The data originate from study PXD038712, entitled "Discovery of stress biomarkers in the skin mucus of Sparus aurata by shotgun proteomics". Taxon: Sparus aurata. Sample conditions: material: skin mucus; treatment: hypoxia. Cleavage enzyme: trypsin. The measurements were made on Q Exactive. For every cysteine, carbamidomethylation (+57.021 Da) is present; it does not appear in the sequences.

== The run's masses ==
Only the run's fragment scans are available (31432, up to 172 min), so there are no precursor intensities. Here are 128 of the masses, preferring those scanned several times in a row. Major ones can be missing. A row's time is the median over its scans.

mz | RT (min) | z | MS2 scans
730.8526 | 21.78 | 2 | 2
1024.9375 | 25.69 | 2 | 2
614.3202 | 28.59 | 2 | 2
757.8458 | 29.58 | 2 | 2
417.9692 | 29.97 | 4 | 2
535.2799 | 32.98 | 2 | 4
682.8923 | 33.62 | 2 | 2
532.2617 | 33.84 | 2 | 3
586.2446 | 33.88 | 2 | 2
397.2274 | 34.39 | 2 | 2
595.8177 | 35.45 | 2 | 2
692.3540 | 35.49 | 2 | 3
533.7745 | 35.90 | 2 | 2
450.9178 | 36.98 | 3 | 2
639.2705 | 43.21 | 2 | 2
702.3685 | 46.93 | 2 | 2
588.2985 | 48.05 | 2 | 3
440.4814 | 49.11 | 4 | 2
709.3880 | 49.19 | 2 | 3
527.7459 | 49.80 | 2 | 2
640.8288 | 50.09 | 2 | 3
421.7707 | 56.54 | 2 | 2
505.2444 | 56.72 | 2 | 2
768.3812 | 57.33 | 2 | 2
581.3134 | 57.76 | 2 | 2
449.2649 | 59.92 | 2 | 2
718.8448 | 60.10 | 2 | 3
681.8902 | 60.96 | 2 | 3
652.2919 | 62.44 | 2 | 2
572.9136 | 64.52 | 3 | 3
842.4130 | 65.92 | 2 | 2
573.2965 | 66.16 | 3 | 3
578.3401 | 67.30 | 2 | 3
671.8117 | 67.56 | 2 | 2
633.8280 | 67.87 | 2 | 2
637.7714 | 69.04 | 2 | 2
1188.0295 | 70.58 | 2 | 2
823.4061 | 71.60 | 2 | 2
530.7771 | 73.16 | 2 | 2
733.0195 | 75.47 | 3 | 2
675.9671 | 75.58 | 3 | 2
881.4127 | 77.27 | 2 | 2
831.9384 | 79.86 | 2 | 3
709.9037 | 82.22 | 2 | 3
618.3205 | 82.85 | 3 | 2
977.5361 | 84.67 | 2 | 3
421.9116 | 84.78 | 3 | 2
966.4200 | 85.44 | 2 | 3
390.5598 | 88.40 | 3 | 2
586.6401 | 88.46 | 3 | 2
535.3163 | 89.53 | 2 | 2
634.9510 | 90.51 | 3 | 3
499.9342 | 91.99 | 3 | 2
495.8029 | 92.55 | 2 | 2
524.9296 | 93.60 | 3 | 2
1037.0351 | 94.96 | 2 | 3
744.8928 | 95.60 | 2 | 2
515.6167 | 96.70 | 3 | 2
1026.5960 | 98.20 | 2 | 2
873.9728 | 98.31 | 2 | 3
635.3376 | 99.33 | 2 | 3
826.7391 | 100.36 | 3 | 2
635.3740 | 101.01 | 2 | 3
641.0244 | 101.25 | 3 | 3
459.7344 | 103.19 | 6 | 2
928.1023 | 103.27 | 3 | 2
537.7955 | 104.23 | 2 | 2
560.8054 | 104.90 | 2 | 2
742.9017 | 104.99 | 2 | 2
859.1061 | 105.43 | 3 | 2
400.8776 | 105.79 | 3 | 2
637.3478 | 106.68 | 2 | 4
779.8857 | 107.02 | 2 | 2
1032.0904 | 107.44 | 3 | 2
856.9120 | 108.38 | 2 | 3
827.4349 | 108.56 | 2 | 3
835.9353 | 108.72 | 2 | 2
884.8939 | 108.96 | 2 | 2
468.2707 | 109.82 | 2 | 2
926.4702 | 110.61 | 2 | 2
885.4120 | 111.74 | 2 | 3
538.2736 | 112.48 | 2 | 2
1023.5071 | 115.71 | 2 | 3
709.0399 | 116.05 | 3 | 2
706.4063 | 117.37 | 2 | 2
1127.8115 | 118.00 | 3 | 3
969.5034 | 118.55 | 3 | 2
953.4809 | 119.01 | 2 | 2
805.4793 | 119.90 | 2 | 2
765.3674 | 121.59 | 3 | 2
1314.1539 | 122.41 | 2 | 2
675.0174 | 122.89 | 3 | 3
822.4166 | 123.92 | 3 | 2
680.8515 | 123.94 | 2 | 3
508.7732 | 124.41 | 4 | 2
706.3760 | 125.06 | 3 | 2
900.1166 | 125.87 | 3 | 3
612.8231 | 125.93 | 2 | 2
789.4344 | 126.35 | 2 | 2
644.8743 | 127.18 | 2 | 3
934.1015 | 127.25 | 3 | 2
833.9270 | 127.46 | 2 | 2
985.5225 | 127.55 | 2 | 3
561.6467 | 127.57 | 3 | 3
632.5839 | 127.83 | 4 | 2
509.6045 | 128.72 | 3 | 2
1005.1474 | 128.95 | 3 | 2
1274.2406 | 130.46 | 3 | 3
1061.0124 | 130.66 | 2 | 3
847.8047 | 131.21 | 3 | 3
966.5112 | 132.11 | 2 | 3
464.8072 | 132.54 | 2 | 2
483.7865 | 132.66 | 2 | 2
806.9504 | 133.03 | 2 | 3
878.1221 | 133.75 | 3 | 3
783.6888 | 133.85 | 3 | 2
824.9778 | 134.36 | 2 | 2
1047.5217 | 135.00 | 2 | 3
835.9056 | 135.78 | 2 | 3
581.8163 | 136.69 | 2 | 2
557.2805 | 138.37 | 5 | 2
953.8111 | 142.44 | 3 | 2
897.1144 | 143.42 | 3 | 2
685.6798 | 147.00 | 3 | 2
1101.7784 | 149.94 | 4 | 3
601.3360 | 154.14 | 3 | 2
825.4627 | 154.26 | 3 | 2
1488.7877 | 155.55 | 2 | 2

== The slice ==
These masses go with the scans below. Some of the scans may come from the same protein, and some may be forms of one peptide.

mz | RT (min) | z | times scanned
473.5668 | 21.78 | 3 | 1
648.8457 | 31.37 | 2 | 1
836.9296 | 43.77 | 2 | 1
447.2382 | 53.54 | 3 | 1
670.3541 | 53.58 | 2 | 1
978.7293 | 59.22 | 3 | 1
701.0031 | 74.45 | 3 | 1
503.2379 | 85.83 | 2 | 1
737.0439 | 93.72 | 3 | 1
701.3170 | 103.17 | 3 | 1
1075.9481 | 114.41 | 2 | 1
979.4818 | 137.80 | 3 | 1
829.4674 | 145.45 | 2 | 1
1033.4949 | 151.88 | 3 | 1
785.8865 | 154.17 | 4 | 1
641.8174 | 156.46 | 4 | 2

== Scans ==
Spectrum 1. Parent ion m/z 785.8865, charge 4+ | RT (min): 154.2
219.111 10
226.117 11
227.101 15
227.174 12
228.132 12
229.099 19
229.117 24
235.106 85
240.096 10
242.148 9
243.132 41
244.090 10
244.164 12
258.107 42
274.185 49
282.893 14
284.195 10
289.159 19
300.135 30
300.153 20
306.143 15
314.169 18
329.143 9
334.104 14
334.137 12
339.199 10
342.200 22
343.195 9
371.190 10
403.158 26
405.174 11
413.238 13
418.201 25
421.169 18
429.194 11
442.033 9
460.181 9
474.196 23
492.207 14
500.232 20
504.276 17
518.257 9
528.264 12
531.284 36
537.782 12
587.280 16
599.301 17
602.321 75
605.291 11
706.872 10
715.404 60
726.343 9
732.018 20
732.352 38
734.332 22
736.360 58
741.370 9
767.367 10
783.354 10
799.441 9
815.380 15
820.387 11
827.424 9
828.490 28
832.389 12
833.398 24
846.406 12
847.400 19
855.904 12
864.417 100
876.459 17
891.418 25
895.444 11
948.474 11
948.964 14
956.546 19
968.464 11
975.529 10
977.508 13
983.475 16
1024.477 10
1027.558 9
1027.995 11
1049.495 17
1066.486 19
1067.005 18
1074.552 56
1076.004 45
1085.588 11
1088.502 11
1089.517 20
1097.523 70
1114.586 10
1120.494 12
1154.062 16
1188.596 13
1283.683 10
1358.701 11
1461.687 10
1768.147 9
Hits:
- (ac)-MSTSKPNMSDLGQSLYAMAEQLIALENR	high
Annotated peaks: 289.159 y2 +NR | 418.201 y3 +E | 531.284 y4 +L | 602.321 y5 +A | 715.404 y6 +I | 828.490 y7 +L | 956.546 y8 +Q | 1085.588 y9 +E | 1358.701 y12 +AMA | 329.143 b6-NH3 2+ | 334.137 a3

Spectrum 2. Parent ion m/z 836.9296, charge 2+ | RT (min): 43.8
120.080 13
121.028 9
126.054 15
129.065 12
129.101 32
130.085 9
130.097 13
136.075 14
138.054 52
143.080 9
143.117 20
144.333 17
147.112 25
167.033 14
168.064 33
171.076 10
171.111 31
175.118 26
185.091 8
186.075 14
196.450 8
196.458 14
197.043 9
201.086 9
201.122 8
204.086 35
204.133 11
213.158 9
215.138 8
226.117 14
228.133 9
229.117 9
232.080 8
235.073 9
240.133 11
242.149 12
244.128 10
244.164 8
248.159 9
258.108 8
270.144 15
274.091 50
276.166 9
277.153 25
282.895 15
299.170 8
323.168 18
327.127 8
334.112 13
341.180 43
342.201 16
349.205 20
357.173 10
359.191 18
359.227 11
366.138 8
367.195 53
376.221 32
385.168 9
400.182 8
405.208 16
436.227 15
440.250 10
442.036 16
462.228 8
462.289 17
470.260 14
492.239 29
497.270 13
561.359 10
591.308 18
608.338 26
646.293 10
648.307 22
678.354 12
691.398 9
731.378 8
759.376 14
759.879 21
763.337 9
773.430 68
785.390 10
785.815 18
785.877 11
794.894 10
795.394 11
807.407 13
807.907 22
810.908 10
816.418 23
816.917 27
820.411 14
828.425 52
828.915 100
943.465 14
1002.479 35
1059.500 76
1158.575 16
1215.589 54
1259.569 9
Hits:
- AVTSVGVGPANEVSGSNK	very high
Annotated peaks: 147.112 y1 +K | 405.208 y4 +GSN | 492.239 y5 +S | 591.308 y6 +V | 1002.479 y10 | 1059.500 y11 +G | 1158.575 y12 +V | 1215.589 y13 +G | 171.111 b2 +AV | 359.191 b4 +TS | 129.101 y1-H2O | 130.085 y1-NH3 | 244.128 y2-NH3 | 341.180 b4-H2O | 440.250 b5-H2O | 497.270 b6-H2O | 143.117 a2 | 244.164 a3 | 226.117 internal-GPA

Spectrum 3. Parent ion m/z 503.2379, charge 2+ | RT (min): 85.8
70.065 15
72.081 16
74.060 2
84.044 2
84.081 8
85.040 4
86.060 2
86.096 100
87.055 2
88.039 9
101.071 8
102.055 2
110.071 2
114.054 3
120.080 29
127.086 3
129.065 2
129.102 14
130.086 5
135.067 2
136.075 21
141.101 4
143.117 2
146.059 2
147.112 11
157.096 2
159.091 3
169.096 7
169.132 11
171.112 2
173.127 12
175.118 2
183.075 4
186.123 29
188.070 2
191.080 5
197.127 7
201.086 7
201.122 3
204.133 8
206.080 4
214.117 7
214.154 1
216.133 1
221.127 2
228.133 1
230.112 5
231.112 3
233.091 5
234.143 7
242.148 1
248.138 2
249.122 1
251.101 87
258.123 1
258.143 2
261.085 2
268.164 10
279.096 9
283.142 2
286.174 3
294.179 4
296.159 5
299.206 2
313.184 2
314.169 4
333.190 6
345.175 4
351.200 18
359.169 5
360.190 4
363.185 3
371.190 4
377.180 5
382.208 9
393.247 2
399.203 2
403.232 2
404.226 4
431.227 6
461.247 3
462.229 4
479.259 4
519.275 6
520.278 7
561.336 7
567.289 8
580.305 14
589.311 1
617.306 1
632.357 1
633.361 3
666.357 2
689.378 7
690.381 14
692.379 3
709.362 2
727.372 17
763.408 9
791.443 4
Hits:
- DYFTQFGK	very high
Annotated peaks: 147.112 y1 +K | 204.133 y2 +G | 351.200 y3 +F | 479.259 y4 +Q | 580.305 y5 +T | 727.372 y6 +F | 279.096 b2 +DY | 129.102 y1-H2O | 130.086 y1-NH3 | 186.123 y2-H2O | 333.190 y3-H2O | 461.247 y4-H2O | 462.229 y4-NH3 | 709.362 y6-H2O | 261.085 b2-H2O | 88.039 a1 | 251.101 a2 | 359.169 internal-FTQ-H2O | 377.180 internal-FTQ | 74.060 imm. T | 84.044 imm. Q-NH3 | 84.081 imm. K-NH3 | 101.071 imm. Q | 120.080 imm. F | 136.075 imm. Y

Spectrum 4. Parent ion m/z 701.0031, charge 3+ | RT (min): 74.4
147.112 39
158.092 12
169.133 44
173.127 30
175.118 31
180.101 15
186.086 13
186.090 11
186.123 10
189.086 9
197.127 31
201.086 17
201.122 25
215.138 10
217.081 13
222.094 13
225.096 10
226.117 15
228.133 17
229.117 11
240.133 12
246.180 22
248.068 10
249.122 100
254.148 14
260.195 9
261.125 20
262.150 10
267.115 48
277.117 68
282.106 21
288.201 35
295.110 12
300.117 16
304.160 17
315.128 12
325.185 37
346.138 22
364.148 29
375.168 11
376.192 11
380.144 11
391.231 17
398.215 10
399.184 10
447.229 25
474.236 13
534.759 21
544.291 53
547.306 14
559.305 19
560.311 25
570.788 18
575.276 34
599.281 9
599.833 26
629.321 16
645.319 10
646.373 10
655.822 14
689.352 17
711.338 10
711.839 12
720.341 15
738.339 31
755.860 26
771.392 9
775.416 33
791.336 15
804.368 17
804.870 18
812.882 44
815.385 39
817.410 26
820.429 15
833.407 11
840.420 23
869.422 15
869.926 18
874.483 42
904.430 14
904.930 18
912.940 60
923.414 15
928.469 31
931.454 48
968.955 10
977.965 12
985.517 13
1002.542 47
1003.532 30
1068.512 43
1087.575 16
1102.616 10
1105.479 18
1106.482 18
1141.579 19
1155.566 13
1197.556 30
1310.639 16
Hits:
- FESLNAELEHNQELANSR	very high
Annotated peaks: 175.118 y1 +R | 262.150 y2 +S | 376.192 y3 +N | 447.229 y4 +A | 560.311 y5 +L | 689.352 y6 +E | 817.410 y7 +Q | 931.454 y8 +N | 1068.512 y9 +H | 534.759 y9 2+ | 1197.556 y10 +E | 599.281 y10 2+ | 1310.639 y11 +L | 655.822 y11 2+ | 720.341 y12 2+ +E | 755.860 y13 2+ +A | 812.882 y14 2+ +N | 869.422 y15 2+ +L | 912.940 y16 2+ +S | 277.117 b2 +FE | 364.148 b3 +S | 904.430 b8 | 158.092 y1-NH3 | 711.338 y12-H2O 2+ | 804.368 y14-NH3 2+ | 968.955 y17-NH3 2+ | 346.138 b3-H2O | 249.122 a2 | 315.128 internal-NAE | 711.839 y12-H2O 2+ 13C | 804.870 y14-NH3 2+ 13C | 869.926 y15 2+ 13C
Looks chimeric with: DSPVQVEVVSDVK (2+, m/z 700.87): 147.112 y1 | 246.180 y2 | 300.117 b3 | 399.184 b4 | 547.306 y5 | 646.373 y6 | 775.416 y7 | 874.483 y8 | 1002.542 y9

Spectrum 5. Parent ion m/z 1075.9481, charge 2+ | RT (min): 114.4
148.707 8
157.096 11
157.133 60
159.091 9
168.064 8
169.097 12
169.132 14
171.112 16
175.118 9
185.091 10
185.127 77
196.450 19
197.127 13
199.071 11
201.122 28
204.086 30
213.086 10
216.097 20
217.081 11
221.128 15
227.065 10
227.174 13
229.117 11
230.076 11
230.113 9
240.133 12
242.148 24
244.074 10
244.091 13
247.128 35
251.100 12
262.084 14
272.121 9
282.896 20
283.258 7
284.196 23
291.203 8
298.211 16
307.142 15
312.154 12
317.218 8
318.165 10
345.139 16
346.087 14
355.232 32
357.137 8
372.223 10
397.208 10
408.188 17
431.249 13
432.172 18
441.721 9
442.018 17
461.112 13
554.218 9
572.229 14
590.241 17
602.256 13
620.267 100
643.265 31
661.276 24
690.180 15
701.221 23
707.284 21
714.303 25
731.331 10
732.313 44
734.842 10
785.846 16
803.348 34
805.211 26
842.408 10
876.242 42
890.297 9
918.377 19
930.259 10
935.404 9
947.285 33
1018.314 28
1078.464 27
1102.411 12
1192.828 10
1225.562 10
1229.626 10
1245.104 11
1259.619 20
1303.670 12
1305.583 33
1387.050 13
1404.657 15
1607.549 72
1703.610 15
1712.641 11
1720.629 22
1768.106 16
Hits:
- TDQSSAAAADNDDDDDIIALD	very high
Annotated peaks: 247.128 y2 +LD | 318.165 y3 +A | 431.249 y4 +I | 217.081 b2 +TD | 345.139 b3 +Q | 432.172 b4 +S | 590.241 b6 +SA | 661.276 b7 +A | 732.313 b8 +A | 803.348 b9 +A | 918.377 b10 +D | 1607.549 b16 | 1720.629 b17 +I | 229.117 y2-H2O | 199.071 b2-H2O | 572.229 b6-H2O | 643.265 b7-H2O | 714.303 b8-H2O | 1703.610 b17-NH3 | 230.113 internal-SAA | 298.211 internal-IIA | 346.087 internal-DDD | 461.112 internal-DDDD

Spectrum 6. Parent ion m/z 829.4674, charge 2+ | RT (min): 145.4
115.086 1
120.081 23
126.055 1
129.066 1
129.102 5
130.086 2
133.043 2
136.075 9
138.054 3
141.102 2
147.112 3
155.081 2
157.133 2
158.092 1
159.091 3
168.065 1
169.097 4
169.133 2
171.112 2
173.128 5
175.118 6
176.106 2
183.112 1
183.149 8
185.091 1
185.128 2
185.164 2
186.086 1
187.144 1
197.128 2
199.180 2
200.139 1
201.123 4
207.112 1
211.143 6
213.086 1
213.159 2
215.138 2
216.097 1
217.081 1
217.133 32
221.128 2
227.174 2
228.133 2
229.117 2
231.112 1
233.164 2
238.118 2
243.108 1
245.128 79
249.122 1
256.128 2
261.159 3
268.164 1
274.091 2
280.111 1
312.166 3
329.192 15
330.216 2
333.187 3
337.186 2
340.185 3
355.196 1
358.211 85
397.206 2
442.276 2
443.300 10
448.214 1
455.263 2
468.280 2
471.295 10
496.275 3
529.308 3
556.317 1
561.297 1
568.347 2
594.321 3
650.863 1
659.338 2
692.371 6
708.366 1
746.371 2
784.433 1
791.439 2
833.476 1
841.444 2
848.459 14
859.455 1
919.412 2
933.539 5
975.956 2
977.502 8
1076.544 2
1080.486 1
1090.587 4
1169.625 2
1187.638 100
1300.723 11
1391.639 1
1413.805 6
Hits:
- PFLLPIEGVYSIPGR	very high
Annotated peaks: 175.118 y1 +R | 329.192 y3 +PG | 442.276 y4 +I | 529.308 y5 +S | 692.371 y6 +Y | 791.439 y7 +V | 848.459 y8 +G | 977.502 y9 +E | 1090.587 y10 +I | 1187.638 y11 +P | 594.321 y11 2+ | 1300.723 y12 +L | 650.863 y12 2+ | 1413.805 y13 +L | 245.128 b2 +PF | 358.211 b3 +L | 471.295 b4 +L | 568.347 b5 +P | 158.092 y1-NH3 | 312.166 y3-NH3 | 1169.625 y11-H2O | 217.133 a2 | 330.216 a3 | 443.300 a4 | 155.081 internal-PG | 173.128 internal-SI-CO | 183.112 internal-SI-H2O | 183.149 internal-LP-CO | 199.180 internal-LL-CO | 201.123 internal-SI | 211.143 internal-LP | 227.174 internal-LL | 233.164 internal-FL-CO | 261.159 internal-FL | 268.164 internal-IPG | 340.185 internal-PIE | 355.196 internal-SIPG | 397.206 internal-PIEG | 496.275 internal-PIEGV | 659.338 internal-PIEGVY | 120.081 imm. F | 136.075 imm. Y

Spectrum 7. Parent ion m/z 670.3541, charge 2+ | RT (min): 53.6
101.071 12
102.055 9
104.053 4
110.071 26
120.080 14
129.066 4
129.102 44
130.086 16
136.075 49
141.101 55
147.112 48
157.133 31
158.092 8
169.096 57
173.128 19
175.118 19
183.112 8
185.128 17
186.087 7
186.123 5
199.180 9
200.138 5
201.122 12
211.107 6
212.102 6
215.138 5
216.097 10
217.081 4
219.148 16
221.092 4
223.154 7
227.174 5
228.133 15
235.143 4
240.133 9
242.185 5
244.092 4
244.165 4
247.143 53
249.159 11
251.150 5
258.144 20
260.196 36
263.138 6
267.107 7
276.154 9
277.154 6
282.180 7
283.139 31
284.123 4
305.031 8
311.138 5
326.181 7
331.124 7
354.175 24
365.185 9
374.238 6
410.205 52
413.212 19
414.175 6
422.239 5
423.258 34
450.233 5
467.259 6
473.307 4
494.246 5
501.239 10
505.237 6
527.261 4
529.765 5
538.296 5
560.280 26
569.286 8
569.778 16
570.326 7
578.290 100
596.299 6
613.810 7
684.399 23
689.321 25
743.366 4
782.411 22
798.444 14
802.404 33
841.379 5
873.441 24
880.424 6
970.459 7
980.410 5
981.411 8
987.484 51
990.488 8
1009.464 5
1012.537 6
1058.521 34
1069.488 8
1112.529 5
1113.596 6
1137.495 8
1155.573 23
Hits:
- LAPANALEFHEK	very high
Annotated peaks: 147.112 y1 +K | 276.154 y2 +E | 413.212 y3 +H | 560.280 y4 +F | 689.321 y5 +E | 802.404 y6 +L | 873.441 y7 +A | 987.484 y8 +N | 494.246 y8 2+ | 1058.521 y9 +A | 529.765 y9 2+ | 1155.573 y10 +P | 578.290 y10 2+ | 613.810 y11 2+ +A | 185.128 b2 +LA | 282.180 b3 +P | 467.259 b5 +AN | 538.296 b6 +A | 129.102 y1-H2O | 130.086 y1-NH3 | 258.144 y2-H2O | 970.459 y8-NH3 | 569.286 y10-H2O 2+ | 569.778 y10-NH3 2+ | 450.233 b5-NH3 | 157.133 a2 | 240.133 internal-APA | 283.139 internal-PAN | 354.175 internal-APAN | 414.175 internal-EFH | 527.261 internal-LEFH | 596.299 internal-PANALE | 102.055 imm. E | 110.071 imm. H | 120.080 imm. F

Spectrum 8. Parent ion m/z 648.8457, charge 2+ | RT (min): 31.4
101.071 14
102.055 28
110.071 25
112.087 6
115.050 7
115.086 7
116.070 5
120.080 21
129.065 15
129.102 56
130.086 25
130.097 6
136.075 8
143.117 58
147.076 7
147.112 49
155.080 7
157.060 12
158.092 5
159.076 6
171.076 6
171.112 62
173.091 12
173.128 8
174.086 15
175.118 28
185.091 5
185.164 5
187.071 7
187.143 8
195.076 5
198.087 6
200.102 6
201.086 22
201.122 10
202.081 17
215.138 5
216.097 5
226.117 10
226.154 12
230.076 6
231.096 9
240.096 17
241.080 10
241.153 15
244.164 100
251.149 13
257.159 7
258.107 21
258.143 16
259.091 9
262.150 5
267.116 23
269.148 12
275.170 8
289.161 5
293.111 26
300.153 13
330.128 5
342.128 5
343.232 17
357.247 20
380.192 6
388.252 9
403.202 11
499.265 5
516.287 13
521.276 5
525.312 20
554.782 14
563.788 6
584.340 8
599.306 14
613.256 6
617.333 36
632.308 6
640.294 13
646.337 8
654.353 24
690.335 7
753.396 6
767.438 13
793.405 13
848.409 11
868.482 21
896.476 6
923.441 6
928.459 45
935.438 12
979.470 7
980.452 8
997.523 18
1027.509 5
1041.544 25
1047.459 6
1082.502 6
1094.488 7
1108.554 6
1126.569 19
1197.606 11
Hits:
- VAEETIEHLQK	very high
Annotated peaks: 147.112 y1 +K | 275.170 y2 +Q | 388.252 y3 +L | 525.312 y4 +H | 654.353 y5 +E | 767.438 y6 +I | 868.482 y7 +T | 997.523 y8 +E | 499.265 y8 2+ | 1126.569 y9 +E | 563.788 y9 2+ | 1197.606 y10 +A | 599.306 y10 2+ | 171.112 b2 +VA | 300.153 b3 +E | 129.102 y1-H2O | 130.086 y1-NH3 | 257.159 y2-H2O | 258.143 y2-NH3 | 1108.554 y9-H2O | 554.782 y9-H2O 2+ | 143.117 a2 | 330.128 internal-AEE | 380.192 internal-IEH | 101.071 imm. Q | 102.055 imm. E | 110.071 imm. H
Looks chimeric with: QSFSGTEESVAR (2+, m/z 649.31): 175.118 y1 | 216.097 b2 | 690.335 y6 | 848.409 y8 | 935.438 y9 | 1082.502 y10

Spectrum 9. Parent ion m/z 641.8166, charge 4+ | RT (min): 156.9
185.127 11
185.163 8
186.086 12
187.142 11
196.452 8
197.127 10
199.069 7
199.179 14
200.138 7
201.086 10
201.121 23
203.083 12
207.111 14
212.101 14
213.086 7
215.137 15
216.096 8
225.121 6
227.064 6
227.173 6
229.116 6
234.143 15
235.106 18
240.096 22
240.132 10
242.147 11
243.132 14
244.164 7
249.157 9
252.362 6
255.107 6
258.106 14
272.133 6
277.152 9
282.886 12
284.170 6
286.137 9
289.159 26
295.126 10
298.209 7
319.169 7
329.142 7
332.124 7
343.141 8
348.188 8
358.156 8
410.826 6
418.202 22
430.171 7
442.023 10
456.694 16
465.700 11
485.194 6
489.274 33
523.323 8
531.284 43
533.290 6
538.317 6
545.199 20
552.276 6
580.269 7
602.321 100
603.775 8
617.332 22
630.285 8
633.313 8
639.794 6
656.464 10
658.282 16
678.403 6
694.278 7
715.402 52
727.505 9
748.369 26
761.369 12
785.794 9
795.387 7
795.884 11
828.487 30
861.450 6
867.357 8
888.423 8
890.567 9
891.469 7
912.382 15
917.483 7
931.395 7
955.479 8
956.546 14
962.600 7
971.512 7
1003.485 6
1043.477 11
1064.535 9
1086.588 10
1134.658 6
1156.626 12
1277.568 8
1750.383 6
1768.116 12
Against scan 1, the neutral mass is about 576.28 Da lighter. The peaks in common include scan 1's y2, y3, y4, y5, y6, y7 and y8.
Hits:
- PNMSDLGQSLYAMAEQLIALENR	very high
Annotated peaks: 289.159 y2 +NR | 418.202 y3 +E | 531.284 y4 +L | 602.321 y5 +A | 715.402 y6 +I | 828.487 y7 +L | 956.546 y8 +Q | 1156.626 y10 +AE | 212.101 b2 +PN | 343.141 b3 +M | 430.171 b4 +S | 545.199 b5 +D | 658.282 b6 +L | 1043.477 b10 | 1277.568 b12 +YA | 272.133 y2-NH3 | 912.382 b9-H2O | 630.285 a6 | 286.137 internal-DLG | 298.209 internal-LIA | 329.142 internal-AEQ | 332.124 internal-MAE | 348.188 internal-LYA

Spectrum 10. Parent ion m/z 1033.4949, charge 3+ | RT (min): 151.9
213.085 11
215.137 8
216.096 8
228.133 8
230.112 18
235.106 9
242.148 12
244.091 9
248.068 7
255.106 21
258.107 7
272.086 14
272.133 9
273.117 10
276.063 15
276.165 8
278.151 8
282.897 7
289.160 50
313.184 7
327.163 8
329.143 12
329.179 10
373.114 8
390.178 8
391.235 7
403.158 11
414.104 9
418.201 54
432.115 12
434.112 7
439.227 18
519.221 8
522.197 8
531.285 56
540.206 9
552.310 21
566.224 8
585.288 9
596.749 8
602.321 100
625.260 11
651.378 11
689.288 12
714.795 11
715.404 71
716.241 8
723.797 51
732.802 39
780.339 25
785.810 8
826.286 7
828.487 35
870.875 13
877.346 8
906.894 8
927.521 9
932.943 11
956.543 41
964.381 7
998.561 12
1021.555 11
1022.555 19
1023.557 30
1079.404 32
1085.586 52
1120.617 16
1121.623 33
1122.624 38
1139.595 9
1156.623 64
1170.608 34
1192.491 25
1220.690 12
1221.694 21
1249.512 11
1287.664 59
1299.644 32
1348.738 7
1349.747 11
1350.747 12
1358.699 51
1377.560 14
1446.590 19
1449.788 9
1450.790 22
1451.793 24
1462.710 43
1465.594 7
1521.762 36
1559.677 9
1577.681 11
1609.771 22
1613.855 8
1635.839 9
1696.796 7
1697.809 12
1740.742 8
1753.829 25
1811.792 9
Compared with scan 1, this peptide measures about 42.05 Da lighter. Shared peaks include that scan's y3, y4, y5, y6, y7, y8, y9 and y12.
Hits:
- MSTSKPNMSDLGQSLYAMAEQLIALENR	high
Annotated peaks: 289.160 y2 +NR | 418.201 y3 +E | 531.285 y4 +L | 602.321 y5 +A | 715.404 y6 +I | 828.487 y7 +L | 956.543 y8 +Q | 1085.586 y9 +E | 1156.623 y10 +A | 1287.664 y11 +M | 1358.699 y12 +A | 1521.762 y13 +Y | 272.133 y2-NH3 | 1139.595 y10-NH3 | 255.106 internal-GQS-H2O | 273.117 internal-GQS | 313.184 internal-SKP | 329.143 internal-AEQ | 329.179 internal-QSL | 403.158 internal-AMAE

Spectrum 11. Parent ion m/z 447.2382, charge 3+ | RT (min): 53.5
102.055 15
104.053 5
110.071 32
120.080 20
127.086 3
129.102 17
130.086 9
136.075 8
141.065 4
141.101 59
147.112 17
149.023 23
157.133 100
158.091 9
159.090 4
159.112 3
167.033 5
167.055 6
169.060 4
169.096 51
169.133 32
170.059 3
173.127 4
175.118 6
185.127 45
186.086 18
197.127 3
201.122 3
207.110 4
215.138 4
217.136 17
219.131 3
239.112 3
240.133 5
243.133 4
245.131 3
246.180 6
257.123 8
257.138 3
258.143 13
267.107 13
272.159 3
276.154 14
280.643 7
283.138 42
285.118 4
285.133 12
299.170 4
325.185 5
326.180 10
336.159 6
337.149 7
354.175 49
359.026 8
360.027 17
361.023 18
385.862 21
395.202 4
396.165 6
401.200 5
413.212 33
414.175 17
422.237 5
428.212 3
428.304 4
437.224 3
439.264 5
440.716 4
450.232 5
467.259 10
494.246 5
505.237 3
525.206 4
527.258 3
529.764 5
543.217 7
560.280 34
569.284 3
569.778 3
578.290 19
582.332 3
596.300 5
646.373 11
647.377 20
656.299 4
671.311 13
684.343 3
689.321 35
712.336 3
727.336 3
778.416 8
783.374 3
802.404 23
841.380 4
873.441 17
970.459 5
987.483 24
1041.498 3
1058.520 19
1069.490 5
Same neutral mass as scan 7, at another charge and at about the same time. Shared peaks include that scan's y5, y6, y7, y8, y8 2+, y9, y9 2+ and y10 2+.
Hits:
- LAPANALEFHEK	very high
Annotated peaks: 147.112 y1 +K | 276.154 y2 +E | 413.212 y3 +H | 207.110 y3 2+ | 560.280 y4 +F | 280.643 y4 2+ | 689.321 y5 +E | 802.404 y6 +L | 873.441 y7 +A | 437.224 y7 2+ | 987.483 y8 +N | 494.246 y8 2+ | 1058.520 y9 +A | 529.764 y9 2+ | 578.290 y10 2+ +P | 385.862 y10 3+ | 185.127 b2 +LA | 467.259 b5 +PAN | 129.102 y1-H2O | 130.086 y1-NH3 | 258.143 y2-H2O | 395.202 y3-H2O | 671.311 y5-H2O | 336.159 y5-H2O 2+ | 970.459 y8-NH3 | 1041.498 y9-NH3 | 569.284 y10-H2O 2+ | 569.778 y10-NH3 2+ | 450.232 b5-NH3 | 157.133 a2 | 439.264 a5 | 141.101 internal-AP-CO | 158.091 internal-AN-CO | 169.096 internal-AP | 186.086 internal-AN | 215.138 internal-LE-CO | 239.112 internal-HE-CO | 240.133 internal-APA | 243.133 internal-LE | 257.123 internal-ANA | 257.138 internal-FH-CO | 267.107 internal-HE | 283.138 internal-PAN | 285.133 internal-FH | 299.170 internal-NAL | 354.175 internal-APAN | 396.165 internal-EFH-H2O | 414.175 internal-EFH | 428.212 internal-NALE | 527.258 internal-LEFH | 543.217 internal-EFHE | 596.300 internal-PANALE | 102.055 imm. E | 110.071 imm. H | 120.080 imm. F

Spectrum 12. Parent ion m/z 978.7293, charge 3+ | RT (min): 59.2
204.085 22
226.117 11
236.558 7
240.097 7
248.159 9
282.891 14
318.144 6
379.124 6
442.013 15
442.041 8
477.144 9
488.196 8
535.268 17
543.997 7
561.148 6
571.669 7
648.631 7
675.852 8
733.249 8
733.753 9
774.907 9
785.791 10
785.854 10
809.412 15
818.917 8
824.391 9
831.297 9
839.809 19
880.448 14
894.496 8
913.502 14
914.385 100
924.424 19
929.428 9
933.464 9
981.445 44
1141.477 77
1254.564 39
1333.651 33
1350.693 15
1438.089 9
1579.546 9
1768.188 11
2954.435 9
Hits:
- YGDGPYNCNGGDGGYGGGPGGPGGYNNGGNR	low
Annotated peaks: 1141.477 y25 2+

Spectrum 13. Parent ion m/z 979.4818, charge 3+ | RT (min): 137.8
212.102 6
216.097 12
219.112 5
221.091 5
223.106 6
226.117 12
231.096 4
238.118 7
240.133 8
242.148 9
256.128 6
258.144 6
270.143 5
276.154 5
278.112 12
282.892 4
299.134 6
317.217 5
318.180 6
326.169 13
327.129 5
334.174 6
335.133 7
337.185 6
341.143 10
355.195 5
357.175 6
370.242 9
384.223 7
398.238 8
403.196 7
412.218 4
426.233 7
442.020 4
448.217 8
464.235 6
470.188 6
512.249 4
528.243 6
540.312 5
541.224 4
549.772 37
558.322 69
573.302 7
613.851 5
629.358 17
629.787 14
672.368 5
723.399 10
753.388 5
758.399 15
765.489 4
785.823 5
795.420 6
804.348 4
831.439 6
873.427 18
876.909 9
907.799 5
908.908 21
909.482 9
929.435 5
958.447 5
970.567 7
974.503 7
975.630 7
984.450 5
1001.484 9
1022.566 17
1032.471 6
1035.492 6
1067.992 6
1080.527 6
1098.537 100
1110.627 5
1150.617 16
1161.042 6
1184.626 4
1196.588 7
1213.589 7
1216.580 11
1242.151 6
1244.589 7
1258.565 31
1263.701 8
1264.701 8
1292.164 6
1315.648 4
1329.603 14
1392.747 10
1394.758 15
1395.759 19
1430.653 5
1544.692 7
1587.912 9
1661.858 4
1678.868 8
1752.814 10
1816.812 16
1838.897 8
Hits:
- KAPTPLDWLQLENTACPQDEAPGSGLK	high
Annotated peaks: 317.217 y3 +GLK | 558.322 y6 +PGS | 629.358 y7 +A | 758.399 y8 +E | 873.427 y9 +D | 1001.484 y10 +Q | 1098.537 y11 +P | 549.772 y11 2+ | 1258.565 y12 +C | 629.787 y12 2+ | 1329.603 y13 +A | 1430.653 y14 +T | 1544.692 y15 +N | 398.238 b4 | 723.399 b7 +PLD | 909.482 b8 +W | 1022.566 b9 +L | 1150.617 b10 +Q | 1263.701 b11 +L | 1392.747 b12 +E | 1678.868 b15 +NTA | 1838.897 b16 +C | 540.312 y6-H2O | 984.450 y10-NH3 | 1080.527 y11-H2O | 795.420 b14-H2O 2+ | 1661.858 b15-NH3 | 370.242 a4 | 216.097 internal-NT | 226.117 internal-PQ | 240.133 internal-SGL-H2O | 242.148 internal-LQ | 258.144 internal-SGL | 270.143 internal-APT | 299.134 internal-PGSG | 326.169 internal-PLD | 341.143 internal-PQD | 357.175 internal-LEN | 412.218 internal-PGSGL | 470.188 internal-PQDE | 512.249 internal-PLDW | 541.224 internal-PQDEA | 753.388 internal-PLDWLQ | 1264.701 b11 13C

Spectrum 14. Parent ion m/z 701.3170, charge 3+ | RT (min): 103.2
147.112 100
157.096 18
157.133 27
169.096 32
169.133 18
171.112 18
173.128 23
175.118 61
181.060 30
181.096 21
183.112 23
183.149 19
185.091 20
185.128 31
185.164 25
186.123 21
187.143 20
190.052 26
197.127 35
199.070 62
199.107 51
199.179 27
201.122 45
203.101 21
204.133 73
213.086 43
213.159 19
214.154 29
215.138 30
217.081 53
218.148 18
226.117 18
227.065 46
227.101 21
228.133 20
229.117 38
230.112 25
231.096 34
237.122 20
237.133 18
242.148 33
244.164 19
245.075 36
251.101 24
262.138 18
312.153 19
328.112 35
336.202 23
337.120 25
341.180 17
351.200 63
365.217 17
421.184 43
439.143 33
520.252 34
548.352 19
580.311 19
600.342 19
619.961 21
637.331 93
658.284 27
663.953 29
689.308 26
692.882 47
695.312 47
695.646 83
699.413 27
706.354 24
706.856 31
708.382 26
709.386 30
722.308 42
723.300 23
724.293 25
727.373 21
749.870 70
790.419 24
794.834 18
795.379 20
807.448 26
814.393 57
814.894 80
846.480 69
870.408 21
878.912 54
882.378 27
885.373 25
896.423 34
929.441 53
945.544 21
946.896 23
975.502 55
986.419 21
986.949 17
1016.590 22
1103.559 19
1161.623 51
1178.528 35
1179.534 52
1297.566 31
Against scan 3, the neutral mass is about 1096.47 Da heavier. Recurring here: that scan's y1, y2, y3, y5 and y6.
Hits:
- EDTEESHLRDYFTQFGK	very high
Annotated peaks: 147.112 y1 +K | 204.133 y2 +G | 351.200 y3 +F | 580.311 y5 +TQ | 727.373 y6 +F | 706.354 y11 2+ | 749.870 y12 2+ +S | 814.393 y13 2+ +E | 878.912 y14 2+ +E | 929.441 y15 2+ +T | 619.961 y15 3+ | 986.949 y16 2+ +D | 245.075 b2 +ED | 186.123 y2-H2O | 227.065 b2-H2O | 328.112 b3-H2O | 217.081 a2 | 695.312 prec-H2O 3+ | 695.646 prec-NH3 3+ | 706.856 y11 2+ 13C | 814.894 y13 2+ 13C
Looks chimeric with: VHVLVCVIPASTVSQMDDK (3+, m/z 700.03): 237.133 b2 | 262.138 y2 | 336.202 b3 | 548.352 b5 | 708.382 b6 | 807.448 b7 | 1178.528 y11

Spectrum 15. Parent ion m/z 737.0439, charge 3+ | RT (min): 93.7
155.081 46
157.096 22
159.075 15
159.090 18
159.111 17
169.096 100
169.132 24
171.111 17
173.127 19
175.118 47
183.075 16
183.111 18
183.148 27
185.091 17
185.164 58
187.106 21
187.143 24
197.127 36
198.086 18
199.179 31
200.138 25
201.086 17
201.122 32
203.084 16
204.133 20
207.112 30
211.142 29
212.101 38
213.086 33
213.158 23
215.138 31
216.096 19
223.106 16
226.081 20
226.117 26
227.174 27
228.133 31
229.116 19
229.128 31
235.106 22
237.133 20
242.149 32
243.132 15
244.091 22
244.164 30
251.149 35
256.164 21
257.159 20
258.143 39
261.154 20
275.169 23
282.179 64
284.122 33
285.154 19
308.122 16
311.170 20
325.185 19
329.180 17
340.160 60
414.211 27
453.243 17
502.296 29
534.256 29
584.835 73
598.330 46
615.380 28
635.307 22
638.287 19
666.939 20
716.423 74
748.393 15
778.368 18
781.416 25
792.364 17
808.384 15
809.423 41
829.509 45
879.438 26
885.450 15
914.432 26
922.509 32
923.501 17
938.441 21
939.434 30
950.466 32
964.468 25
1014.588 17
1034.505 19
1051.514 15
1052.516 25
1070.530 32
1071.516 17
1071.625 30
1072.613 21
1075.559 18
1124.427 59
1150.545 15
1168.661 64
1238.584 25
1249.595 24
Hits:
- SGYSSTGSSGGLPGGQITLNIQK	high
Annotated peaks: 275.169 y2 +QK | 502.296 y4 +NI | 615.380 y5 +L | 716.423 y6 +T | 829.509 y7 +I | 1014.588 y9 +GQ | 1168.661 y11 +PG | 584.835 y11 2+ | 308.122 b3 +SGY | 257.159 y2-H2O | 258.143 y2-NH3

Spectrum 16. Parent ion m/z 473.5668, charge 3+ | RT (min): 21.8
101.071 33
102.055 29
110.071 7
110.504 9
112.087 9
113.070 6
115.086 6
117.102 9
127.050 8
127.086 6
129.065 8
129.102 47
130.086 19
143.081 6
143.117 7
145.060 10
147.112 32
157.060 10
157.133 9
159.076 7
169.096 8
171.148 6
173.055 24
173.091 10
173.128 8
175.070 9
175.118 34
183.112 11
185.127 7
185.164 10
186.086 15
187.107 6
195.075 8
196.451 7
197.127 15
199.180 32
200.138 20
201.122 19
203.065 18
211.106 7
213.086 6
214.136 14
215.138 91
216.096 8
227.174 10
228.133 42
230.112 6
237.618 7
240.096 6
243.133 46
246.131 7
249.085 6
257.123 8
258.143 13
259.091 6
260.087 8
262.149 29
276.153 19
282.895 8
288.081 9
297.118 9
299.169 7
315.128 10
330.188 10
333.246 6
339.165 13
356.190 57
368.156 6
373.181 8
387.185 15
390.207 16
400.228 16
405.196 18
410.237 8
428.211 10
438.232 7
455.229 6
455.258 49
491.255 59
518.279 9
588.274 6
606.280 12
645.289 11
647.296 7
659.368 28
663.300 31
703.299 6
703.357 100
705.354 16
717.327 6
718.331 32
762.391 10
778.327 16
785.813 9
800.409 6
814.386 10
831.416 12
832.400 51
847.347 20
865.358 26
Hits:
- VQQVVSDGDTQSR	very high
Annotated peaks: 175.118 y1 +R | 262.149 y2 +S | 390.207 y3 +Q | 491.255 y4 +T | 246.131 y4 2+ | 606.280 y5 +D | 663.300 y6 +G | 778.327 y7 +D | 865.358 y8 +S | 228.133 b2 +VQ | 356.190 b3 +Q | 455.258 b4 +V | 373.181 y3-NH3 | 237.618 y4-NH3 2+ | 588.274 y5-H2O | 645.289 y6-H2O | 847.347 y8-H2O | 211.106 b2-NH3 | 339.165 b3-NH3 | 438.232 b4-NH3 | 200.138 a2 | 260.087 internal-SDG | 288.081 internal-DGD | 101.071 imm. Q | 112.087 imm. R-NH3

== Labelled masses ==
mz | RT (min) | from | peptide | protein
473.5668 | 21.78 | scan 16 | VQQVVSDGDTQSR | RRM domain-containing protein (A0A671TNQ9)
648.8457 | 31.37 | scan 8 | VAEETIEHLQK | RNF40
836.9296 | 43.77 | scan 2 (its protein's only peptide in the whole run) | AVTSVGVGPANEVSGSNK | a variant or close relative of Uncharacterized LOC115571917 (A0A671UNH8) (rests on one peptide)
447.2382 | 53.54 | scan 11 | LAPANALEFHEK | Phosphatidylinositol transfer protein beta isoform (A0A671YA58)
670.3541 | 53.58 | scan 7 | LAPANALEFHEK | Phosphatidylinositol transfer protein beta isoform (A0A671YA58)
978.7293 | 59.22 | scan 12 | YGDGPYNCNGGDGGYGGGPGGPGGYNNGGNR (uncertain) | HNRNPA1L2, if the peptide is right
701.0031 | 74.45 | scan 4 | FESLNAELEHNQELANSR | RNF40
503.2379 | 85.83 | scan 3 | DYFTQFGK | HNRNPA1L2
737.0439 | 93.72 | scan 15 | SGYSSTGSSGGLPGGQITLNIQK | RNF40
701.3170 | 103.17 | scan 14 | EDTEESHLRDYFTQFGK | HNRNPA1L2
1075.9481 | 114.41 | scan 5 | TDQSSAAAADNDDDDDIIALD | UBA2
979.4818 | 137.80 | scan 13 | KAPTPLDWLQLENTACPQDEAPGSGLK | UBA2
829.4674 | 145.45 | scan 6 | PFLLPIEGVYSIPGR | TUFM
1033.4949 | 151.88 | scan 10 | MSTSKPNMSDLGQSLYAMAEQLIALENR | Complement C1q-like protein 4 (A0A671VTN4)
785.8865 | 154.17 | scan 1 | (ac)-MSTSKPNMSDLGQSLYAMAEQLIALENR | Complement C1q-like protein 4 (A0A671VTN4)
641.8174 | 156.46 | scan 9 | PNMSDLGQSLYAMAEQLIALENR | Complement C1q-like protein 4 (A0A671VTN4)

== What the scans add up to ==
- Scans 1, 9 and 10: 2 peptides of Complement C1q-like protein 4 (LOC115589657, A0A671VTN4). These scans cover residues 1-28 of its 175 residues.
- Scans 3 and 14: 2 peptides of Heterogeneous nuclear ribonucleoprotein A1b (HNRNPA1L2, A0A671X7L2). These scans cover residues 113-129 of its 344 residues. Scan 12 may belong here too.
- Scans 4, 8 and 15: 3 peptides of E3 ubiquitin protein ligase (RNF40, A0A671W5H6). These scans cover residues 398-438 and 771-781 of its 1040 residues.
- Scans 5 and 13: 2 peptides of SUMO-activating enzyme subunit 2 (UBA2, A0A671UV35). These scans cover residues 278-304 and 630-650 of its 650 residues.